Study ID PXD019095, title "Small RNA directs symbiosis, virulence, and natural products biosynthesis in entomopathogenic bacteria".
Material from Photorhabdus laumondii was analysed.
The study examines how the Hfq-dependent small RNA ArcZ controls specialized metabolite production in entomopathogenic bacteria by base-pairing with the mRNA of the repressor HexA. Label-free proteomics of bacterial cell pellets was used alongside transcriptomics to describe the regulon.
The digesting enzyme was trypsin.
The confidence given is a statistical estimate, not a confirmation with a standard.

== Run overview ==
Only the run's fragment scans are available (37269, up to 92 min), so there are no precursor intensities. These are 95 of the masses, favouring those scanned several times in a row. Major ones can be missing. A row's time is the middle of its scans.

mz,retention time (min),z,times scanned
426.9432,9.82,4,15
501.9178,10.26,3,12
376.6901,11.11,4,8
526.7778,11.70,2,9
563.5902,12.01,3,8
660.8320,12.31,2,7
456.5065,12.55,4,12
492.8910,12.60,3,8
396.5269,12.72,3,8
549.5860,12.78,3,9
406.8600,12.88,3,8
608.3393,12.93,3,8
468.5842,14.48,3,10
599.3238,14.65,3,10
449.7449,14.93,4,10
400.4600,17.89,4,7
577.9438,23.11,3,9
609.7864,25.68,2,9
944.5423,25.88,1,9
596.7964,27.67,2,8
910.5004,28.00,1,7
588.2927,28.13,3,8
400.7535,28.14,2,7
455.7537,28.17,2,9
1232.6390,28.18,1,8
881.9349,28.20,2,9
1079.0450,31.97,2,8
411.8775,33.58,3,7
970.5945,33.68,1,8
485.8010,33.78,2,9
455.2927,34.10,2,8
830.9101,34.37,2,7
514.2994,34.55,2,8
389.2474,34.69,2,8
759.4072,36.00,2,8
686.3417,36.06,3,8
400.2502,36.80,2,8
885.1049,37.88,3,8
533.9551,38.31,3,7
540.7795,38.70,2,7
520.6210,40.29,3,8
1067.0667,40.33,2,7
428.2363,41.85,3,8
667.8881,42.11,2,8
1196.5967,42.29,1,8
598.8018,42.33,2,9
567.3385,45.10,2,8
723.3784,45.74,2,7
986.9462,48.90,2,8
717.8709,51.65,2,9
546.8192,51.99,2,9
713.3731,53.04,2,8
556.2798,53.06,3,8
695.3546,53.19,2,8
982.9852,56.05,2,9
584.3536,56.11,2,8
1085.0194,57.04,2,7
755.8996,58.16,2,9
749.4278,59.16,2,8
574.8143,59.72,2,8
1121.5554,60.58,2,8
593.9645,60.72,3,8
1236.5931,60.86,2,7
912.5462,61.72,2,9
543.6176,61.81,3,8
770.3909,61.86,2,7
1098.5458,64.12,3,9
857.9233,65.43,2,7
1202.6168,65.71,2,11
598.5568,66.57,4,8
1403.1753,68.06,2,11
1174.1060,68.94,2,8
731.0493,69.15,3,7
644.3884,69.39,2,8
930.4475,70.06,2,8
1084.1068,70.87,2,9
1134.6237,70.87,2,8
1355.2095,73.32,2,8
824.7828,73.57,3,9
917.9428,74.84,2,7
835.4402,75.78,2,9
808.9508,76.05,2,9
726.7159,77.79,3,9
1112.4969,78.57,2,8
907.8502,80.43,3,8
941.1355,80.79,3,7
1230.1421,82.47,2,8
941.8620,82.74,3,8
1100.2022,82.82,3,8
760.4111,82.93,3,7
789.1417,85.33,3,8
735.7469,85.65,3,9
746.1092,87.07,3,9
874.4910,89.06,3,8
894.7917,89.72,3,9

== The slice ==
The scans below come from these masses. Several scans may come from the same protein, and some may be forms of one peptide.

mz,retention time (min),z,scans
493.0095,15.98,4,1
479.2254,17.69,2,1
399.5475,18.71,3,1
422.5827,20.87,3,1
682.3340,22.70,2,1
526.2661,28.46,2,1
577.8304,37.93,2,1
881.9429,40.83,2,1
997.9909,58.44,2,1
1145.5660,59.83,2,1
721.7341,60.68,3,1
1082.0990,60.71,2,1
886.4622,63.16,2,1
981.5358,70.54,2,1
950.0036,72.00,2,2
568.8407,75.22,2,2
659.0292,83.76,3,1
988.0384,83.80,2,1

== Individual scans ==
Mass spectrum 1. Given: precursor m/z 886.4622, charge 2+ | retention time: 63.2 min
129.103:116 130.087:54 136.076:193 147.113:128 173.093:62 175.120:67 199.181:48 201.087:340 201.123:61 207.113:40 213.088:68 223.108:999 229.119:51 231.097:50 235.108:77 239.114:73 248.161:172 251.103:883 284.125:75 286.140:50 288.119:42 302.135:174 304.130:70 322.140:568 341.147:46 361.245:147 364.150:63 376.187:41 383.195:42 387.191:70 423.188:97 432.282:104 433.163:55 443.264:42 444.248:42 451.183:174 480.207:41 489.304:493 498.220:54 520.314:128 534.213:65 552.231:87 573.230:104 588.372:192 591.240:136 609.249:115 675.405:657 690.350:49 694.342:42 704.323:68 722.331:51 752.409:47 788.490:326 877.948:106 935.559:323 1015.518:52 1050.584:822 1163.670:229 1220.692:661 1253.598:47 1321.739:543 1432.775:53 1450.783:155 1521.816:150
Peaks accounted for: 129.103 [y1-H2O] | 130.087 [y1-NH3] | 136.076 [Y immonium] | 147.113 [y1] | 173.093 [internal AE-CO] | 201.087 [internal AE] | 201.123 [internal IS] | 207.113 [internal YA-CO] | 213.088 [internal ET-H2O] | 223.108 [a2] | 229.119 [internal ID] | 231.097 [internal ET] | 235.108 [internal YA] | 248.161 [y2] | 251.103 [b2] | 284.125 [internal AET-H2O] | 286.140 [internal GID] | 288.119 [internal ETG] | 302.135 [internal AET] | 304.130 [b3-H2O] | 322.140 [b3] | 361.245 [y3] | 364.150 [internal YAE] | 376.187 [internal IDF] | 387.191 [internal TGID] | 423.188 [a4] | 432.282 [y4] | 451.183 [b4] | 489.304 [y5] | 552.231 [b5] | 588.372 [y6] | 591.240 [b6-H2O] | 609.249 [b6] | 675.405 [y7] | 694.342 [a7] | 704.323 [b7-H2O] | 722.331 [b7] | 752.409 [y15-H2O++] | 788.490 [y8] | 877.948 [precursor-NH3++] | 935.559 [y9] | 1050.584 [y10] | 1163.670 [y11] | 1220.692 [y12] | 1321.739 [y13] | 1432.775 [y14-H2O] | 1450.783 [y14] | 1521.816 [y15]
Likeliest peptide: SYAETGIDFISVGALTK
Estimated probability: 99%
Protein: Probable nicotinate-nucleotide pyrophosphorylase [carboxylating] (nadC, A0A6L9JKP5)

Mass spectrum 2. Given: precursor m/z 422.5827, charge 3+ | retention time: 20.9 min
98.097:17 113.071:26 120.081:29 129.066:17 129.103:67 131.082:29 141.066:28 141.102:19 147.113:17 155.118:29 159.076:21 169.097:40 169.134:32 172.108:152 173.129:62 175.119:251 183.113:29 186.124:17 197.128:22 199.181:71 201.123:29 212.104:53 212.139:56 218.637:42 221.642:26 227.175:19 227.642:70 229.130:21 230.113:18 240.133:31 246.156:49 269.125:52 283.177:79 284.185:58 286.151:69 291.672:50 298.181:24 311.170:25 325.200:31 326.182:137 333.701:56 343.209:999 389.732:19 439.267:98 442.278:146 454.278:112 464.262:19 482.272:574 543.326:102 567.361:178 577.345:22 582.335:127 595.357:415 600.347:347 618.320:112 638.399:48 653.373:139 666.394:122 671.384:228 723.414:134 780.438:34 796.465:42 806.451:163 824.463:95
Peaks accounted for: 129.066 [internal AG] | 131.082 [internal GT-CO] | 141.066 [internal GT-H2O] | 141.102 [internal PA-CO] | 159.076 [internal GT] | 169.097 [internal PA] | 169.134 [internal PV-CO] | 172.108 [y3++] | 173.129 [internal TV-CO] | 175.119 [y1] | 183.113 [internal TV-H2O] | 197.128 [internal PV] | 201.123 [internal TV] | 212.104 [internal AGT-H2O] | 221.642 [y4++] | 229.130 [y2-NH3] | 230.113 [internal AGT] | 246.156 [y2] | 269.125 [b2-NH3] | 286.151 [b2] | 291.672 [y6-H2O++] | 298.181 [b5++] | 325.200 [y3-H2O] | 326.182 [y3-NH3] | 333.701 [b6++] | 343.209 [y3] | 442.278 [y4] | 454.278 [a4] | 464.262 [b4-H2O] | 482.272 [b4] | 543.326 [y5] | 567.361 [a5] | 577.345 [b5-H2O] | 582.335 [y6-H2O] | 595.357 [b5] | 600.347 [y6] | 638.399 [a6] | 653.373 [y7-H2O] | 666.394 [b6] | 671.384 [y7] | 723.414 [b7] | 796.465 [a8] | 806.451 [b8-H2O] | 824.463 [b8]
Likeliest peptide: ERPVIAGTVPAR
Estimated probability: 99%
Protein: Type VI secretion system tip protein VgrG (vgrG, A0A6L9JYA8)

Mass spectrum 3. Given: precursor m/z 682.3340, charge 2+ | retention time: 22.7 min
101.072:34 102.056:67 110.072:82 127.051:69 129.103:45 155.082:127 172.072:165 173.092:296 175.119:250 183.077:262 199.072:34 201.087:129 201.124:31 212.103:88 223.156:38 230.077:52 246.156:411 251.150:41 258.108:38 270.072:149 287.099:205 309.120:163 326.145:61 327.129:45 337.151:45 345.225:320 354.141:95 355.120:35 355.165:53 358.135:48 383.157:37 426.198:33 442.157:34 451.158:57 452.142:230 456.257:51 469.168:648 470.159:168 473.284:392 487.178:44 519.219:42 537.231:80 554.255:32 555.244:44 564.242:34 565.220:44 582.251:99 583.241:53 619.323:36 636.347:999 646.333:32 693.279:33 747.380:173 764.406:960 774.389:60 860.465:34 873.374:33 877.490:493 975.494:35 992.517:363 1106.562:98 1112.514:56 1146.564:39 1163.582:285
Peaks accounted for: 101.072 [Q immonium] | 102.056 [a1] | 172.072 [internal GN] | 173.092 [a2] | 175.119 [y1] | 183.077 [b2-H2O] | 201.087 [b2] | 230.077 [internal ND] | 246.156 [y2] | 258.108 [b3] | 287.099 [internal GND] | 345.225 [y3] | 354.141 [b4-H2O] | 358.135 [internal AGND] | 456.257 [y4-NH3] | 469.168 [b5-H2O] | 473.284 [y4] | 487.178 [b5] | 582.251 [b6-H2O] | 583.241 [b6-NH3] | 619.323 [y5-NH3] | 636.347 [y5] | 747.380 [y6-NH3] | 764.406 [y6] | 860.465 [y7-NH3] | 873.374 [b8-H2O] | 877.490 [y7] | 975.494 [y8-NH3] | 992.517 [y8] | 1106.562 [y9] | 1146.564 [y10-NH3] | 1163.582 [y10]
Likeliest peptide: EAGNDLQYQVAR
Estimated probability: 99%
Protein: Type VI secretion system tip protein VgrG (vgrG, A0A6L9JYA8)

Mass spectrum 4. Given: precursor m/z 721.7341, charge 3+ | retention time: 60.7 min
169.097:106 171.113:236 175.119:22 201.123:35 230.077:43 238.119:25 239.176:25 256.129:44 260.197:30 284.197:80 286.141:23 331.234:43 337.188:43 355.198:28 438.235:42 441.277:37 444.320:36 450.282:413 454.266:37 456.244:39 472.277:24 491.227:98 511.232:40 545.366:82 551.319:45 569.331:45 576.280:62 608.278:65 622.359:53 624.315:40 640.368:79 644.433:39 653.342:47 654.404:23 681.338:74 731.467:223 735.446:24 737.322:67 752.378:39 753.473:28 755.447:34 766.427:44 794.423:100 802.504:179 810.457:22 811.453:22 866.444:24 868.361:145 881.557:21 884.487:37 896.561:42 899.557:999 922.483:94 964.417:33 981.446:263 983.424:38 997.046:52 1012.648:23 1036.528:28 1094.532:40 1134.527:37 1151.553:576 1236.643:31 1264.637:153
Peaks accounted for: 169.097 [internal PA] | 171.113 [b2] | 201.123 [internal VT] | 230.077 [internal ND] | 238.119 [internal PAS-H2O] | 256.129 [internal PAS] | 260.197 [y2] | 284.197 [b3] | 331.234 [y3] | 355.198 [internal PASV] | 441.277 [y9-H2O++] | 444.320 [y4] | 450.282 [y9++] | 456.244 [internal PASVT] | 511.232 [internal LMEH] | 545.366 [y5] | 569.331 [internal PASVTL] | 576.280 [b10++] | 644.433 [y6] | 653.342 [a6] | 681.338 [b6] | 731.467 [y7] | 766.427 [a7] | 794.423 [b7] | 802.504 [y8] | 810.457 [y15++] | 899.557 [y9] | 922.483 [b8] | 997.046 [y18++] | 1012.648 [y10] | 1036.528 [b9] | 1134.527 [b10-NH3] | 1151.553 [b10] | 1236.643 [a11] | 1264.637 [b11]
Likeliest peptide: AVLMEHLQNDIPASVTLALK
Estimated probability: 99%
Protein: Probable nicotinate-nucleotide pyrophosphorylase [carboxylating] (nadC, A0A6L9JKP5)

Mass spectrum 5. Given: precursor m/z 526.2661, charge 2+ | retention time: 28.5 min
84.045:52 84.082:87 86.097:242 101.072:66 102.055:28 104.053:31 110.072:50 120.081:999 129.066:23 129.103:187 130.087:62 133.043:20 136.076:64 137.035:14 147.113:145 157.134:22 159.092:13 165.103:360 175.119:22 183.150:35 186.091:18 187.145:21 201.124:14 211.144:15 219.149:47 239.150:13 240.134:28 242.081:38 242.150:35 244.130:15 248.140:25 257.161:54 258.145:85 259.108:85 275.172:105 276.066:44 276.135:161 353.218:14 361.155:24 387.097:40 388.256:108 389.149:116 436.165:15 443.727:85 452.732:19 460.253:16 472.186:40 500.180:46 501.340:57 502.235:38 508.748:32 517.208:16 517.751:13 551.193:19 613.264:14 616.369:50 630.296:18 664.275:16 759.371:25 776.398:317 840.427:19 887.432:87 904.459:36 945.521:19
Peaks accounted for: 84.045 [Q-NH3 immonium] | 84.082 [K-NH3 immonium] | 86.097 [L/I immonium] | 101.072 [Q immonium] | 120.081 [F immonium] | 129.103 [y1-H2O] | 130.087 [y1-NH3] | 133.043 [C(cam) immonium] | 147.113 [y1] | 242.150 [internal LQ] | 248.140 [a2] | 257.161 [y2-H2O] | 258.145 [y2-NH3] | 259.108 [b2-NH3] | 275.172 [y2] | 276.066 [internal C[Carbamidomethyl]D] | 276.135 [b2] | 388.256 [y3] | 389.149 [internal C[Carbamidomethyl]DI] | 436.165 [b3] | 443.727 [y7-H2O++] | 452.732 [y7++] | 501.340 [y4] | 502.235 [internal C[Carbamidomethyl]DIL] | 517.208 [internal QC[Carbamidomethyl]DI] | 517.751 [precursor-NH3++] | 551.193 [b4] | 616.369 [y5] | 664.275 [b5] | 776.398 [y6] | 904.459 [y7]
Likeliest peptide: FQC[Carbamidomethyl]DILQK
Estimated probability: 99%
Protein: Type VI secretion system tip protein VgrG (vgrG, A0A6L9JYA8)

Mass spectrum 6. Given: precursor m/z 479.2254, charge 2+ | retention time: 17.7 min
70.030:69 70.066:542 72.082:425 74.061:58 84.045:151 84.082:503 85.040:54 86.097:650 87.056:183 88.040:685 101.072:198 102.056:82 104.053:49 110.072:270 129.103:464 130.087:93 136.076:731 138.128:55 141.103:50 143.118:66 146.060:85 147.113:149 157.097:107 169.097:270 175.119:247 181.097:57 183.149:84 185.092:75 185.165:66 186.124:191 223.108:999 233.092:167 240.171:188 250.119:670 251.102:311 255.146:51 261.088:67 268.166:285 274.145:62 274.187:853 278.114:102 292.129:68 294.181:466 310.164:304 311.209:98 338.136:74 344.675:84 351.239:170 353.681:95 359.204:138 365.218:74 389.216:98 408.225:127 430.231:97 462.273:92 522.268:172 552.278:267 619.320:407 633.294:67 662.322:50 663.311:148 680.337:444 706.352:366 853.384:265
Peaks accounted for: 72.082 [V immonium] | 84.045 [Q-NH3 immonium] | 87.056 [a1] | 88.040 [D immonium] | 101.072 [Q immonium] | 136.076 [Y immonium] | 175.119 [y1] | 250.119 [a2] | 261.088 [b2-NH3] | 274.187 [y2] | 278.114 [b2] | 389.216 [y3] | 552.278 [y4] | 662.322 [y5-H2O] | 663.311 [y5-NH3] | 680.337 [y5]
Likeliest peptide: NYQYDVR
Estimated probability: 99%
Protein: Type VI secretion system tip protein VgrG (vgrG, A0A6L9JYA8)

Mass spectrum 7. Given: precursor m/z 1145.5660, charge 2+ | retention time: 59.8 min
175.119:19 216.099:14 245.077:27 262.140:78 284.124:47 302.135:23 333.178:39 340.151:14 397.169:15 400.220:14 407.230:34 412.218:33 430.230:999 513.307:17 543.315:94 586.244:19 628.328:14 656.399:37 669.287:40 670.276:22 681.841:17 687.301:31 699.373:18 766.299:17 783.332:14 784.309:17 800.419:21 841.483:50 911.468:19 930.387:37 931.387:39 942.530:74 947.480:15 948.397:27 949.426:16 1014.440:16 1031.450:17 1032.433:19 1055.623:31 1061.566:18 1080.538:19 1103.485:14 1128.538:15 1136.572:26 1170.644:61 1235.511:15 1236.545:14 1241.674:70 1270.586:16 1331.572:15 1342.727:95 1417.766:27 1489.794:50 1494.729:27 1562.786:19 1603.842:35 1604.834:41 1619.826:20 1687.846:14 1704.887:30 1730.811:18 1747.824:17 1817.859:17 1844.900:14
Peaks accounted for: 216.099 [internal NT] | 245.077 [b2] | 262.140 [y2] | 284.124 [internal PAD] | 333.178 [y3] | 340.151 [b3-H2O] | 397.169 [b4-H2O] | 400.220 [internal ITGQ] | 412.218 [y4-H2O] | 430.230 [y4] | 543.315 [y5] | 586.244 [b6] | 656.399 [y6] | 669.287 [b7-H2O] | 670.276 [b7-NH3] | 687.301 [b7] | 783.332 [b8-H2O] | 784.309 [b8-NH3] | 841.483 [y8] | 930.387 [b9-H2O] | 931.387 [b9-NH3] | 942.530 [y9] | 948.397 [b9] | 1031.450 [b10-H2O] | 1032.433 [b10-NH3] | 1055.623 [y10] | 1136.572 [precursor-H2O++] | 1170.644 [y11] | 1235.511 [b12] | 1241.674 [y12] | 1331.572 [b13-NH3] | 1342.727 [y13] | 1489.794 [y14] | 1603.842 [y15] | 1604.834 [y15 M+1] | 1687.846 [y16-NH3] | 1704.887 [y16] | 1730.811 [b17-NH3] | 1747.824 [b17]
Likeliest peptide: EDLGGNTNFTADITGQLIPADK
Estimated probability: 99%
Protein: Probable nicotinate-nucleotide pyrophosphorylase [carboxylating] (nadC, A0A6L9JKP5)

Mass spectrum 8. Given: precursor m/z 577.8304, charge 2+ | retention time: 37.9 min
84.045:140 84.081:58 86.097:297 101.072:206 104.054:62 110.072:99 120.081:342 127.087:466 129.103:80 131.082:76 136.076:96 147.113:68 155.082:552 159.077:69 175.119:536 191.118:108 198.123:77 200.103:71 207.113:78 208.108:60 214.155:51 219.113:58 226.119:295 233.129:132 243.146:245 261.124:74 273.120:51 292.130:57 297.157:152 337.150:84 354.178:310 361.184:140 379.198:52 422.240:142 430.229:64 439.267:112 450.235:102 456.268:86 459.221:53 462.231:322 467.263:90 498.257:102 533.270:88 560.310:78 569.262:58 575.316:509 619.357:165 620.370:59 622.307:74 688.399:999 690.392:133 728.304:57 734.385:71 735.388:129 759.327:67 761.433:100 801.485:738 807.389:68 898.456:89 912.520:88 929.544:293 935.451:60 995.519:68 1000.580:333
Peaks accounted for: 84.045 [E-H2O immonium] | 86.097 [L/I immonium] | 101.072 [Q immonium] | 127.087 [a2] | 131.082 [internal TG-CO] | 155.082 [b2] | 159.077 [internal TG] | 175.119 [y1] | 198.123 [a3] | 200.103 [internal AQ] | 208.108 [b3-H2O] | 226.119 [b3] | 297.157 [internal PAQ] | 337.150 [b4-NH3] | 354.178 [b4] | 361.184 [y3] | 439.267 [a5] | 450.235 [b5-NH3] | 456.268 [y8-H2O++] | 462.231 [y4] | 467.263 [b5] | 575.316 [y5] | 688.399 [y6] | 801.485 [y7] | 912.520 [y8-NH3] | 929.544 [y8] | 1000.580 [y9]
Likeliest peptide: GPAQILLTGER
Estimated probability: 99%
Protein: Probable nicotinate-nucleotide pyrophosphorylase [carboxylating] (nadC, A0A6L9JKP5)

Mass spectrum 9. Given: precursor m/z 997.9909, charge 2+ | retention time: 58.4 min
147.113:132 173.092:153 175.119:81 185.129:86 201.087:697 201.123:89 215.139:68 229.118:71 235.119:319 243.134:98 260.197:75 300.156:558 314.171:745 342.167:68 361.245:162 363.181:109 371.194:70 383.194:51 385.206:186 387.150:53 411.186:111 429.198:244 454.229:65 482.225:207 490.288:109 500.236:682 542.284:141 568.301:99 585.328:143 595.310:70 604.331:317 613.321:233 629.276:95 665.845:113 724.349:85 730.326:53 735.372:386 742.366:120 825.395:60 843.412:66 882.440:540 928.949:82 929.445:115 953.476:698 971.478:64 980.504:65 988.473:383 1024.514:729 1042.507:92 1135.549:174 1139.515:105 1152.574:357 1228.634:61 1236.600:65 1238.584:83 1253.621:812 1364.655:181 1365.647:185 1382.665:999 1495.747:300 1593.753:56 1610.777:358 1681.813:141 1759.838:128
Peaks accounted for: 147.113 [y1] | 173.092 [a2] | 185.129 [internal LA] | 201.087 [b2] | 201.123 [internal DI-CO] | 215.139 [internal TL] | 229.118 [internal DI] | 243.134 [internal EL] | 260.197 [y2] | 300.156 [internal LAD] | 314.171 [b3] | 361.245 [y3] | 385.206 [b4] | 429.198 [internal ELAD] | 482.225 [b5-H2O] | 490.288 [y4] | 500.236 [b5] | 585.328 [a6] | 595.310 [b6-H2O] | 604.331 [y5] | 613.321 [b6] | 724.349 [b7-H2O] | 735.372 [y6] | 742.366 [b7] | 825.395 [b8-H2O] | 843.412 [b8] | 882.440 [y7] | 953.476 [y8] | 971.478 [b9] | 1024.514 [y9] | 1042.507 [b10] | 1135.549 [y10-NH3] | 1152.574 [y10] | 1236.600 [y11-NH3] | 1253.621 [y11] | 1364.655 [y12-H2O] | 1365.647 [y12-NH3] | 1382.665 [y12] | 1495.747 [y13] | 1593.753 [y14-NH3] | 1610.777 [y14] | 1681.813 [y15]
Likeliest peptide: AELADIETQAAFMNETLK
Estimated probability: 99%
Protein: Type VI secretion system tip protein VgrG (vgrG, A0A6L9JYA8)

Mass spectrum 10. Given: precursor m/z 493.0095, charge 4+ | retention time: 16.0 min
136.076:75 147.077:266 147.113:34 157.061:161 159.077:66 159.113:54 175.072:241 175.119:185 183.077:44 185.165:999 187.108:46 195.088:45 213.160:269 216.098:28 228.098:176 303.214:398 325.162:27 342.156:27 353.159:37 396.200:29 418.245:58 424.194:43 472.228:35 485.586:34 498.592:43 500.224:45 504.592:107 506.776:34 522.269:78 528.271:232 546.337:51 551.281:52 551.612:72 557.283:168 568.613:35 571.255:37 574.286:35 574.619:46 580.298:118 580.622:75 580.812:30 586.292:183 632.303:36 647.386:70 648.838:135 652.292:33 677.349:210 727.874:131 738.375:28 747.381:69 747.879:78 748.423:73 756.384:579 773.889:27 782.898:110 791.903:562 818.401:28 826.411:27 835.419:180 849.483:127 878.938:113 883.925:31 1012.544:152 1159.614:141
Peaks accounted for: none
Likeliest peptide: unidentified

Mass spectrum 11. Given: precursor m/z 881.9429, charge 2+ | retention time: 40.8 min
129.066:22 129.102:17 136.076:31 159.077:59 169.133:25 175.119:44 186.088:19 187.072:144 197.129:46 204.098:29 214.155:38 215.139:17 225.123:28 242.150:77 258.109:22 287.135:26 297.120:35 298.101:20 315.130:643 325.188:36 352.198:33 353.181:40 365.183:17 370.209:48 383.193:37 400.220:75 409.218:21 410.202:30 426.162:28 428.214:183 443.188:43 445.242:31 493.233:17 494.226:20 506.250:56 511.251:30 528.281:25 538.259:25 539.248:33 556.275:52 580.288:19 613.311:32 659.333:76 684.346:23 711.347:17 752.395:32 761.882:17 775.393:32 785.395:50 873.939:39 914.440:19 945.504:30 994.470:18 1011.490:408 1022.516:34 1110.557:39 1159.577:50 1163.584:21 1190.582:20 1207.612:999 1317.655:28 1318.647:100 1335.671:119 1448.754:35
Peaks accounted for: 129.066 [internal AG] | 136.076 [Y immonium] | 159.077 [a2] | 169.133 [internal PV-CO] | 175.119 [y1] | 187.072 [b2] | 197.129 [internal PV] | 214.155 [internal QI-CO] | 242.150 [internal QI] | 258.109 [internal EQ] | 287.135 [a3] | 297.120 [b3-H2O] | 298.101 [b3-NH3] | 315.130 [b3] | 325.188 [internal QPV] | 370.209 [internal QIQ] | 400.220 [a4] | 409.218 [y3] | 410.202 [b4-H2O] | 428.214 [b4] | 506.250 [y9++] | 528.281 [a5] | 538.259 [b5-H2O] | 539.248 [b5-NH3] | 556.275 [b5] | 613.311 [y5] | 659.333 [y12-H2O++] | 684.346 [y6] | 752.395 [b7] | 785.395 [y7] | 914.440 [y8] | 994.470 [y9-NH3] | 1011.490 [y9] | 1110.557 [y10] | 1317.655 [y12-H2O] | 1318.647 [y12-NH3] | 1335.671 [y12] | 1448.754 [y13]
Likeliest peptide: GEQIQPVPETAGFYAR
Estimated probability: 95%
Protein: Type VI secretion system tip protein VgrG (vgrG, A0A6L9JYA8)

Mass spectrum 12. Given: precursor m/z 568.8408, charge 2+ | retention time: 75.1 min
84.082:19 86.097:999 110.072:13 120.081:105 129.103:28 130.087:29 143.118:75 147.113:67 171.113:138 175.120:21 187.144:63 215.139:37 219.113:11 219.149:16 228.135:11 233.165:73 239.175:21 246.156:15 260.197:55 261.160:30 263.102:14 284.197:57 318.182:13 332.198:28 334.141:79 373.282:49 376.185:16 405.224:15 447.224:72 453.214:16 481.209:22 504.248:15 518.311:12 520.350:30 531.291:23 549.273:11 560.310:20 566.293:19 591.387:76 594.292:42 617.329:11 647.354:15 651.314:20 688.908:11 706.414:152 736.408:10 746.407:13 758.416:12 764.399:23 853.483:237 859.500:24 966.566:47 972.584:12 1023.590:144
Peaks accounted for: 84.082 [K-NH3 immonium] | 86.097 [L/I immonium] | 120.081 [F immonium] | 129.103 [y1-H2O] | 130.087 [y1-NH3] | 143.118 [a2] | 147.113 [y1] | 171.113 [b2] | 219.113 [internal AF] | 233.165 [internal LF-CO] | 260.197 [y2] | 261.160 [internal LF] | 263.102 [internal FD] | 284.197 [b3] | 318.182 [internal GLF] | 332.198 [internal AFL] | 334.141 [internal FDA] | 373.282 [y3] | 376.185 [internal LFD] | 447.224 [internal LFDA] | 481.209 [internal FDAF] | 520.350 [y4] | 591.387 [y5] | 617.329 [b6] | 706.414 [y6] | 736.408 [a7] | 764.399 [b7] | 853.483 [y7] | 966.566 [y8] | 1023.590 [y9]
Likeliest peptide: LGLFDAFLIK
Estimated probability: 99%
Protein: Probable nicotinate-nucleotide pyrophosphorylase [carboxylating] (nadC, A0A6L9JKP5)

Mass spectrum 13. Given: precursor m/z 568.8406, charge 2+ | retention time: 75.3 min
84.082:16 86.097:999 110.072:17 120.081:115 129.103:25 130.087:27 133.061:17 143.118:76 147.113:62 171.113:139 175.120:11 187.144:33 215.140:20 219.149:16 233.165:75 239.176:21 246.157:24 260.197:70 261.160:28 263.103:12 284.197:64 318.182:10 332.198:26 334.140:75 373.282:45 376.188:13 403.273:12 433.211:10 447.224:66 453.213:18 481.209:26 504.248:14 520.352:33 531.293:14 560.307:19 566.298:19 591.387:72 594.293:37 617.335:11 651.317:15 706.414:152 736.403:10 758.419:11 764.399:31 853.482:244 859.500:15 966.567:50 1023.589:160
The same precursor as scan 12 and at about the same time. Shared peaks include scan 12's y2, y3, y4, y5, y6, y7, y8 and y9.
Peaks accounted for: 84.082 [K-NH3 immonium] | 86.097 [L/I immonium] | 120.081 [F immonium] | 129.103 [y1-H2O] | 130.087 [y1-NH3] | 143.118 [a2] | 147.113 [y1] | 171.113 [b2] | 233.165 [internal LF-CO] | 260.197 [y2] | 261.160 [internal LF] | 263.103 [internal FD] | 284.197 [b3] | 318.182 [internal GLF] | 332.198 [internal AFL] | 334.140 [internal FDA] | 373.282 [y3] | 376.188 [internal LFD] | 433.211 [internal GLFD] | 447.224 [internal LFDA] | 481.209 [internal FDAF] | 520.352 [y4] | 591.387 [y5] | 617.335 [b6] | 706.414 [y6] | 736.403 [a7] | 764.399 [b7] | 853.482 [y7] | 966.567 [y8] | 1023.589 [y9]
Likeliest peptide: LGLFDAFLIK
Estimated probability: 99%
Protein: Probable nicotinate-nucleotide pyrophosphorylase [carboxylating] (nadC, A0A6L9JKP5)

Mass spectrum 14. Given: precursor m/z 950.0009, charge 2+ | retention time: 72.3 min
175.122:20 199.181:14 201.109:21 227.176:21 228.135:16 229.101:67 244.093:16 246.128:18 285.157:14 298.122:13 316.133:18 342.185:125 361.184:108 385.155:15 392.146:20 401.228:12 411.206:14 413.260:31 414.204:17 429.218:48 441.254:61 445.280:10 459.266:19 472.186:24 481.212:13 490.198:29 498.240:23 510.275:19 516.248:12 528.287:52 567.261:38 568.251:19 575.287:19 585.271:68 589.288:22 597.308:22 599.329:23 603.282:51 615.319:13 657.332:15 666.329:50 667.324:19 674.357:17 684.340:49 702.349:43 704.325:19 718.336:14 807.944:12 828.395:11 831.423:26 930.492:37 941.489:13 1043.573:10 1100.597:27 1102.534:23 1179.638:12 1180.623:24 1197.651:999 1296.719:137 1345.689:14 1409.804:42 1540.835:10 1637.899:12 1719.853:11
Peaks accounted for: 175.122 [y1] | 201.109 [internal PM-CO] | 229.101 [internal PM] | 244.093 [b3-H2O] | 298.122 [internal SPM-H2O] | 316.133 [internal SPM] | 342.185 [internal PML] | 361.184 [y3] | 429.218 [internal SPML] | 441.254 [internal PMLV] | 472.186 [b5-H2O] | 490.198 [b5] | 575.287 [a6] | 585.271 [b6-H2O] | 599.329 [y11++] | 603.282 [b6] | 674.357 [a7] | 684.340 [b7-H2O] | 702.349 [b7] | 718.336 [y6] | 831.423 [y7] | 930.492 [y8] | 941.489 [precursor-NH3++] | 1043.573 [y9] | 1100.597 [y10] | 1179.638 [y11-H2O] | 1180.623 [y11-NH3] | 1197.651 [y11] | 1296.719 [y12] | 1409.804 [y13] | 1540.835 [y14] | 1637.899 [y15]
Likeliest peptide: SSSPMLVPGLVLELDGER
Estimated probability: 99%
Protein: Type VI secretion system tip protein VgrG (vgrG, A0A6L9JYA8)

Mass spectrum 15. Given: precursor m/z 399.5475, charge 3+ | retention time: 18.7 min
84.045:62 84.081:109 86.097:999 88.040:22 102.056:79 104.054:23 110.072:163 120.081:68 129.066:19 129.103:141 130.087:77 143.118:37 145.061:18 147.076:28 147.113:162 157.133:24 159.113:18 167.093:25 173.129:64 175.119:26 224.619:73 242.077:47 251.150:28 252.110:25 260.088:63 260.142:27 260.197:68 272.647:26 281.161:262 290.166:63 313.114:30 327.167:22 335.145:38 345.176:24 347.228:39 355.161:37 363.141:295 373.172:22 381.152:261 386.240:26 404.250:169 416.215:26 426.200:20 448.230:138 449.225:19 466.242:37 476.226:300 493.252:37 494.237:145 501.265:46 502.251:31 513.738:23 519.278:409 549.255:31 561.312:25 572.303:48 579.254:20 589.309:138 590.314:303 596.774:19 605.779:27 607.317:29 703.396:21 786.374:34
Peaks accounted for: 84.045 [E-H2O immonium] | 84.081 [K-NH3 immonium] | 86.097 [L/I immonium] | 102.056 [a1] | 110.072 [H immonium] | 129.103 [y1-H2O] | 130.087 [y1-NH3] | 145.061 [internal GS] | 147.113 [y1] | 242.077 [internal N[Deamidated]GS-H2O] | 251.150 [internal HI] | 252.110 [internal NH] | 260.088 [internal N[Deamidated]GS] | 260.142 [y5++] | 260.197 [y2] | 347.228 [y3] | 363.141 [b3-H2O] | 373.172 [internal N[Deamidated]GSI] | 381.152 [b3] | 386.240 [y4-H2O] | 404.250 [y4] | 466.242 [a4] | 476.226 [b4-H2O] | 494.237 [b4] | 501.265 [y5-H2O] | 502.251 [y5-NH3] | 519.278 [y5] | 572.303 [y6-H2O] | 589.309 [b5-H2O] | 590.314 [y6] | 607.317 [b5] | 703.396 [y7]
Likeliest peptide: ENHIIAN[Deamidated]GSIK
Estimated probability: 99%
Protein: Probable nicotinate-nucleotide pyrophosphorylase [carboxylating] (nadC, A0A6L9JKP5)

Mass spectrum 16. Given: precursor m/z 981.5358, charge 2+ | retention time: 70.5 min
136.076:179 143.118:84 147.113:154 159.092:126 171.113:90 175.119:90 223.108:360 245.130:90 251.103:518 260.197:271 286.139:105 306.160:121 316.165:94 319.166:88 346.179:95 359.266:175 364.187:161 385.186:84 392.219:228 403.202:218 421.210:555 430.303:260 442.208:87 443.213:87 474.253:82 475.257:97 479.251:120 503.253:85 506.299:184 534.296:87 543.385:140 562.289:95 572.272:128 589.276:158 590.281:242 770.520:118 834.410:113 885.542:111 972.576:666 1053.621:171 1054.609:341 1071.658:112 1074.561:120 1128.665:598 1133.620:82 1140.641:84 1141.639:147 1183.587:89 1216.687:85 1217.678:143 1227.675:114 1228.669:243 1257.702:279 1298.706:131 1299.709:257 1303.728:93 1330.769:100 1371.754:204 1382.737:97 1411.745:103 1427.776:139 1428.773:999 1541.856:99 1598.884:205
Peaks accounted for: 136.076 [Y immonium] | 143.118 [internal LG-CO] | 147.113 [y1] | 171.113 [internal LG] | 223.108 [a2] | 251.103 [b2] | 260.197 [y2] | 286.139 [internal EGV] | 346.179 [b3-H2O] | 359.266 [y3] | 364.187 [b3] | 403.202 [b4-H2O] | 421.210 [b4] | 430.303 [y4] | 506.299 [a5] | 534.296 [b5] | 543.385 [y5] | 770.520 [y7] | 885.542 [y8] | 972.576 [y9] | 1054.609 [y10-NH3] | 1128.665 [y11] | 1257.702 [y12] | 1371.754 [y13] | 1411.745 [y14-NH3] | 1428.773 [y14] | 1541.856 [y15] | 1598.884 [y16]
Likeliest peptide: SYLGIGNEGVSDNLLAVLK
Estimated probability: 99%
Protein: Cytochrome-c oxidase (GPY51_04035, A0A6L9JG96)
Likely interfering peptide: WFSLQASSPAVDVLANVR [z=2] - 175.119 [y1] | 1053.621 [y10] | 1140.641 [y11] | 1227.675 [y12] | 1298.706 [y13]

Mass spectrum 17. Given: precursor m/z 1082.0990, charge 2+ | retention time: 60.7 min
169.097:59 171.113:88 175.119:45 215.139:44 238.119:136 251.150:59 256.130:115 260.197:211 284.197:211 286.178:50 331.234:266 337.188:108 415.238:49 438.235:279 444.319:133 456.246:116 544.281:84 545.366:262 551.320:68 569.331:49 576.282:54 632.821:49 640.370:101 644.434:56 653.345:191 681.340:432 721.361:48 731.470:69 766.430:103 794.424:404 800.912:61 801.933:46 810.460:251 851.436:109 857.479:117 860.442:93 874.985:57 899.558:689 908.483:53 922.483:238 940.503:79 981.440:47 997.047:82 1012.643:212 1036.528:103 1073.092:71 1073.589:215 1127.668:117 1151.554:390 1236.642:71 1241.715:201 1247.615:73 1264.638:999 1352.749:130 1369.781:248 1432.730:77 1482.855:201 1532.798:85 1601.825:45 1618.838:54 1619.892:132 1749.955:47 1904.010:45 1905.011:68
The same neutral mass as scan 4, in a different charge state and at about the same time. Shared peaks include that scan's y4, y5, y6, y7, y9, y10, y15++ and y18++.
Peaks accounted for: 169.097 [internal PA] | 171.113 [b2] | 215.139 [internal TL] | 238.119 [internal PAS-H2O] | 251.150 [internal HL] | 256.130 [internal PAS] | 260.197 [y2] | 284.197 [b3] | 286.178 [internal TLA] | 331.234 [y3] | 415.238 [b4] | 444.319 [y4] | 456.246 [internal PASVT] | 544.281 [b5] | 545.366 [y5] | 569.331 [internal PASVTL] | 576.282 [b10++] | 632.821 [b11++] | 644.434 [y6] | 653.345 [a6] | 681.340 [b6] | 731.470 [y7] | 766.430 [a7] | 794.424 [b7] | 800.912 [b15-H2O++] | 810.460 [y15++] | 851.436 [b16-H2O++] | 860.442 [b16++] | 874.985 [y16++] | 899.558 [y9] | 922.483 [b8] | 940.503 [y17++] | 997.047 [y18++] | 1012.643 [y10] | 1036.528 [b9] | 1073.092 [precursor-H2O++] | 1073.589 [precursor-NH3++] | 1127.668 [y11] | 1151.554 [b10] | 1236.642 [a11] | 1241.715 [y12] | 1247.615 [b11-NH3] | 1264.638 [b11] | 1352.749 [y13-NH3] | 1369.781 [y13] | 1432.730 [b13] | 1482.855 [y14] | 1618.838 [b15] | 1904.010 [b18] | 1905.011 [b18 M+1]
Likeliest peptide: AVLMEHLQNDIPASVTLALK
Estimated probability: 99%
Protein: Probable nicotinate-nucleotide pyrophosphorylase [carboxylating] (nadC, A0A6L9JKP5)

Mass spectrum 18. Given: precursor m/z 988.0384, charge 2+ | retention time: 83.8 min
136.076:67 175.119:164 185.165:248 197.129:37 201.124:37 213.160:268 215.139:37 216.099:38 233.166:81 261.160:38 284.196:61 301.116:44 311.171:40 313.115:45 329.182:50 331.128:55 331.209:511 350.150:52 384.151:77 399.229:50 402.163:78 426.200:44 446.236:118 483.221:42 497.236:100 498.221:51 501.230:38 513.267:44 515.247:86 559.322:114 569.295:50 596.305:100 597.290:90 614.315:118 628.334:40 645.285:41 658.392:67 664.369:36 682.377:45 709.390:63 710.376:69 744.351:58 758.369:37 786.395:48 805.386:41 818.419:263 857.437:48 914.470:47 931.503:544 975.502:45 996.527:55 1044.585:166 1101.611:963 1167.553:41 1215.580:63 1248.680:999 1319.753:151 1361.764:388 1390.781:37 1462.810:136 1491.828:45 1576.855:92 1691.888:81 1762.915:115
Peaks accounted for: 175.119 [y1] | 185.165 [a2] | 197.129 [internal TL-H2O] | 213.160 [b2] | 215.139 [internal TL] | 216.099 [internal NT] | 233.166 [internal LF-CO] | 261.160 [internal LF] | 284.196 [b3] | 301.116 [internal ADN] | 311.171 [internal NTL-H2O] | 313.115 [internal DNT-H2O] | 329.182 [internal NTL] | 331.128 [internal DNT] | 331.209 [y3] | 399.229 [b4] | 402.163 [internal ADNT] | 446.236 [y4] | 513.267 [b5] | 559.322 [y5] | 596.305 [b6-H2O] | 597.290 [b6-NH3] | 614.315 [b6] | 658.392 [y6] | 709.390 [b7-H2O] | 710.376 [b7-NH3] | 818.419 [y7] | 857.437 [b8-NH3] | 914.470 [b9-NH3] | 1044.585 [b10] | 1101.611 [y10] | 1248.680 [y11] | 1361.764 [y12] | 1462.810 [y13] | 1576.855 [y14] | 1691.888 [y15] | 1762.915 [y16]
Likeliest peptide: IVADNTLFGILC[Carbamidomethyl]VIDGVR
Estimated probability: 99%
Protein: Photorhabdus luminescens subsp. laumondii TTO1 complete genome segment 11/17 (plu3119, Q7N2G1)

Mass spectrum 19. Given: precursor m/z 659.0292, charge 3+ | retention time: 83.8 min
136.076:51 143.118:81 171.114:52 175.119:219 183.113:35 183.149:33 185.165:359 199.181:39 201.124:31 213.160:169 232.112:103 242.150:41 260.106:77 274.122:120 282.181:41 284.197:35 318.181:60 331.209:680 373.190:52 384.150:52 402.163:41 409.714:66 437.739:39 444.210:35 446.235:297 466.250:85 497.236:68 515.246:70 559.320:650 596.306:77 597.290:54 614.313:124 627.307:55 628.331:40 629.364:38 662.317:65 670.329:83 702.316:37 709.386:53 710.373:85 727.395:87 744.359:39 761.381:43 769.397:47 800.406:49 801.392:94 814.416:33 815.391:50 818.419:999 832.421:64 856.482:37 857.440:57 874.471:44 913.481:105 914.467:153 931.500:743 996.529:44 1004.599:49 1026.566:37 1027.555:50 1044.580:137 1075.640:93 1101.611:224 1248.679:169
Same neutral mass as scan 18, in a different charge state and at about the same time. Recurring here: scan 18's b10, y1, y3, y4, y5, y7, y10 and y11.
Peaks accounted for: 143.118 [internal VA-CO] | 171.114 [internal VA] | 175.119 [y1] | 185.165 [a2] | 213.160 [b2] | 232.112 [internal C[Carbamidomethyl]V-CO] | 260.106 [internal C[Carbamidomethyl]V] | 274.122 [internal LC[Carbamidomethyl]] | 284.197 [b3] | 318.181 [internal LFG] | 331.209 [y3] | 373.190 [internal LC[Carbamidomethyl]V] | 402.163 [internal ADNT] | 409.714 [y7++] | 444.210 [internal DNTL] | 446.235 [y4] | 559.320 [y5] | 596.306 [b6-H2O] | 597.290 [b6-NH3] | 614.313 [b6] | 709.386 [b7-H2O] | 710.373 [b7-NH3] | 727.395 [b7] | 800.406 [y7-H2O] | 801.392 [y7-NH3] | 818.419 [y7] | 857.440 [b8-NH3] | 874.471 [b8] | 913.481 [b9-H2O] | 914.467 [b9-NH3] | 1026.566 [b10-H2O] | 1027.555 [b10-NH3] | 1044.580 [b10] | 1101.611 [y10] | 1248.679 [y11]
Likeliest peptide: IVADNTLFGILC[Carbamidomethyl]VIDGVR
Estimated probability: 99%
Protein: Photorhabdus luminescens subsp. laumondii TTO1 complete genome segment 11/17 (plu3119, Q7N2G1)

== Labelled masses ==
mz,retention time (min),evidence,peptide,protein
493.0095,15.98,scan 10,no label,-
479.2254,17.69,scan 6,NYQYDVR,vgrG
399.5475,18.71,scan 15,ENHIIAN[Deamidated]GSIK,nadC
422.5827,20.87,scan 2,ERPVIAGTVPAR,vgrG
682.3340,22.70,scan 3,EAGNDLQYQVAR,vgrG
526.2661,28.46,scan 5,FQC[Carbamidomethyl]DILQK,vgrG
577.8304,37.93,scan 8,GPAQILLTGER,nadC
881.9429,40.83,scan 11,GEQIQPVPETAGFYAR,vgrG
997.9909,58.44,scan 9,AELADIETQAAFMNETLK,vgrG
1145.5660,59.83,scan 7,EDLGGNTNFTADITGQLIPADK,nadC
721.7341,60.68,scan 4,AVLMEHLQNDIPASVTLALK,nadC
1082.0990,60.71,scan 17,AVLMEHLQNDIPASVTLALK,nadC
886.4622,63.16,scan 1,SYAETGIDFISVGALTK,nadC
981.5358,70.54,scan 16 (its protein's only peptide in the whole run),SYLGIGNEGVSDNLLAVLK,Cytochrome-c oxidase (A0A6L9JG96) (rests on one peptide)
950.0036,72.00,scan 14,SSSPMLVPGLVLELDGER,vgrG
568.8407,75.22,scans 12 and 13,LGLFDAFLIK,nadC
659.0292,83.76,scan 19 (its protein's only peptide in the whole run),IVADNTLFGILC[Carbamidomethyl]VIDGVR,Photorhabdus luminescens subsp. laumondii TTO1 complete genome segment 11/17 (Q7N2G1) (rests on one peptide)
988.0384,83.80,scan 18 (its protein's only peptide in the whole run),IVADNTLFGILC[Carbamidomethyl]VIDGVR,Photorhabdus luminescens subsp. laumondii TTO1 complete genome segment 11/17 (Q7N2G1) (rests on one peptide)

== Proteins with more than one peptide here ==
- Scans 1, 4, 7, 8, 12, 13, 15 and 17: 6 peptides of Probable nicotinate-nucleotide pyrophosphorylase [carboxylating] (nadC, A0A6L9JKP5). These scans cover residues 13-54, 108-118, 176-196 and 268-284 of its 296 residues.
- Scans 2, 3, 5, 6, 9, 11 and 14: 7 peptides of Type VI secretion system tip protein VgrG (vgrG, A0A6L9JYA8). These scans cover residues 125-131, 171-182, 203-218, 235-252, 297-308, 517-534 and 667-674 of its 707 residues.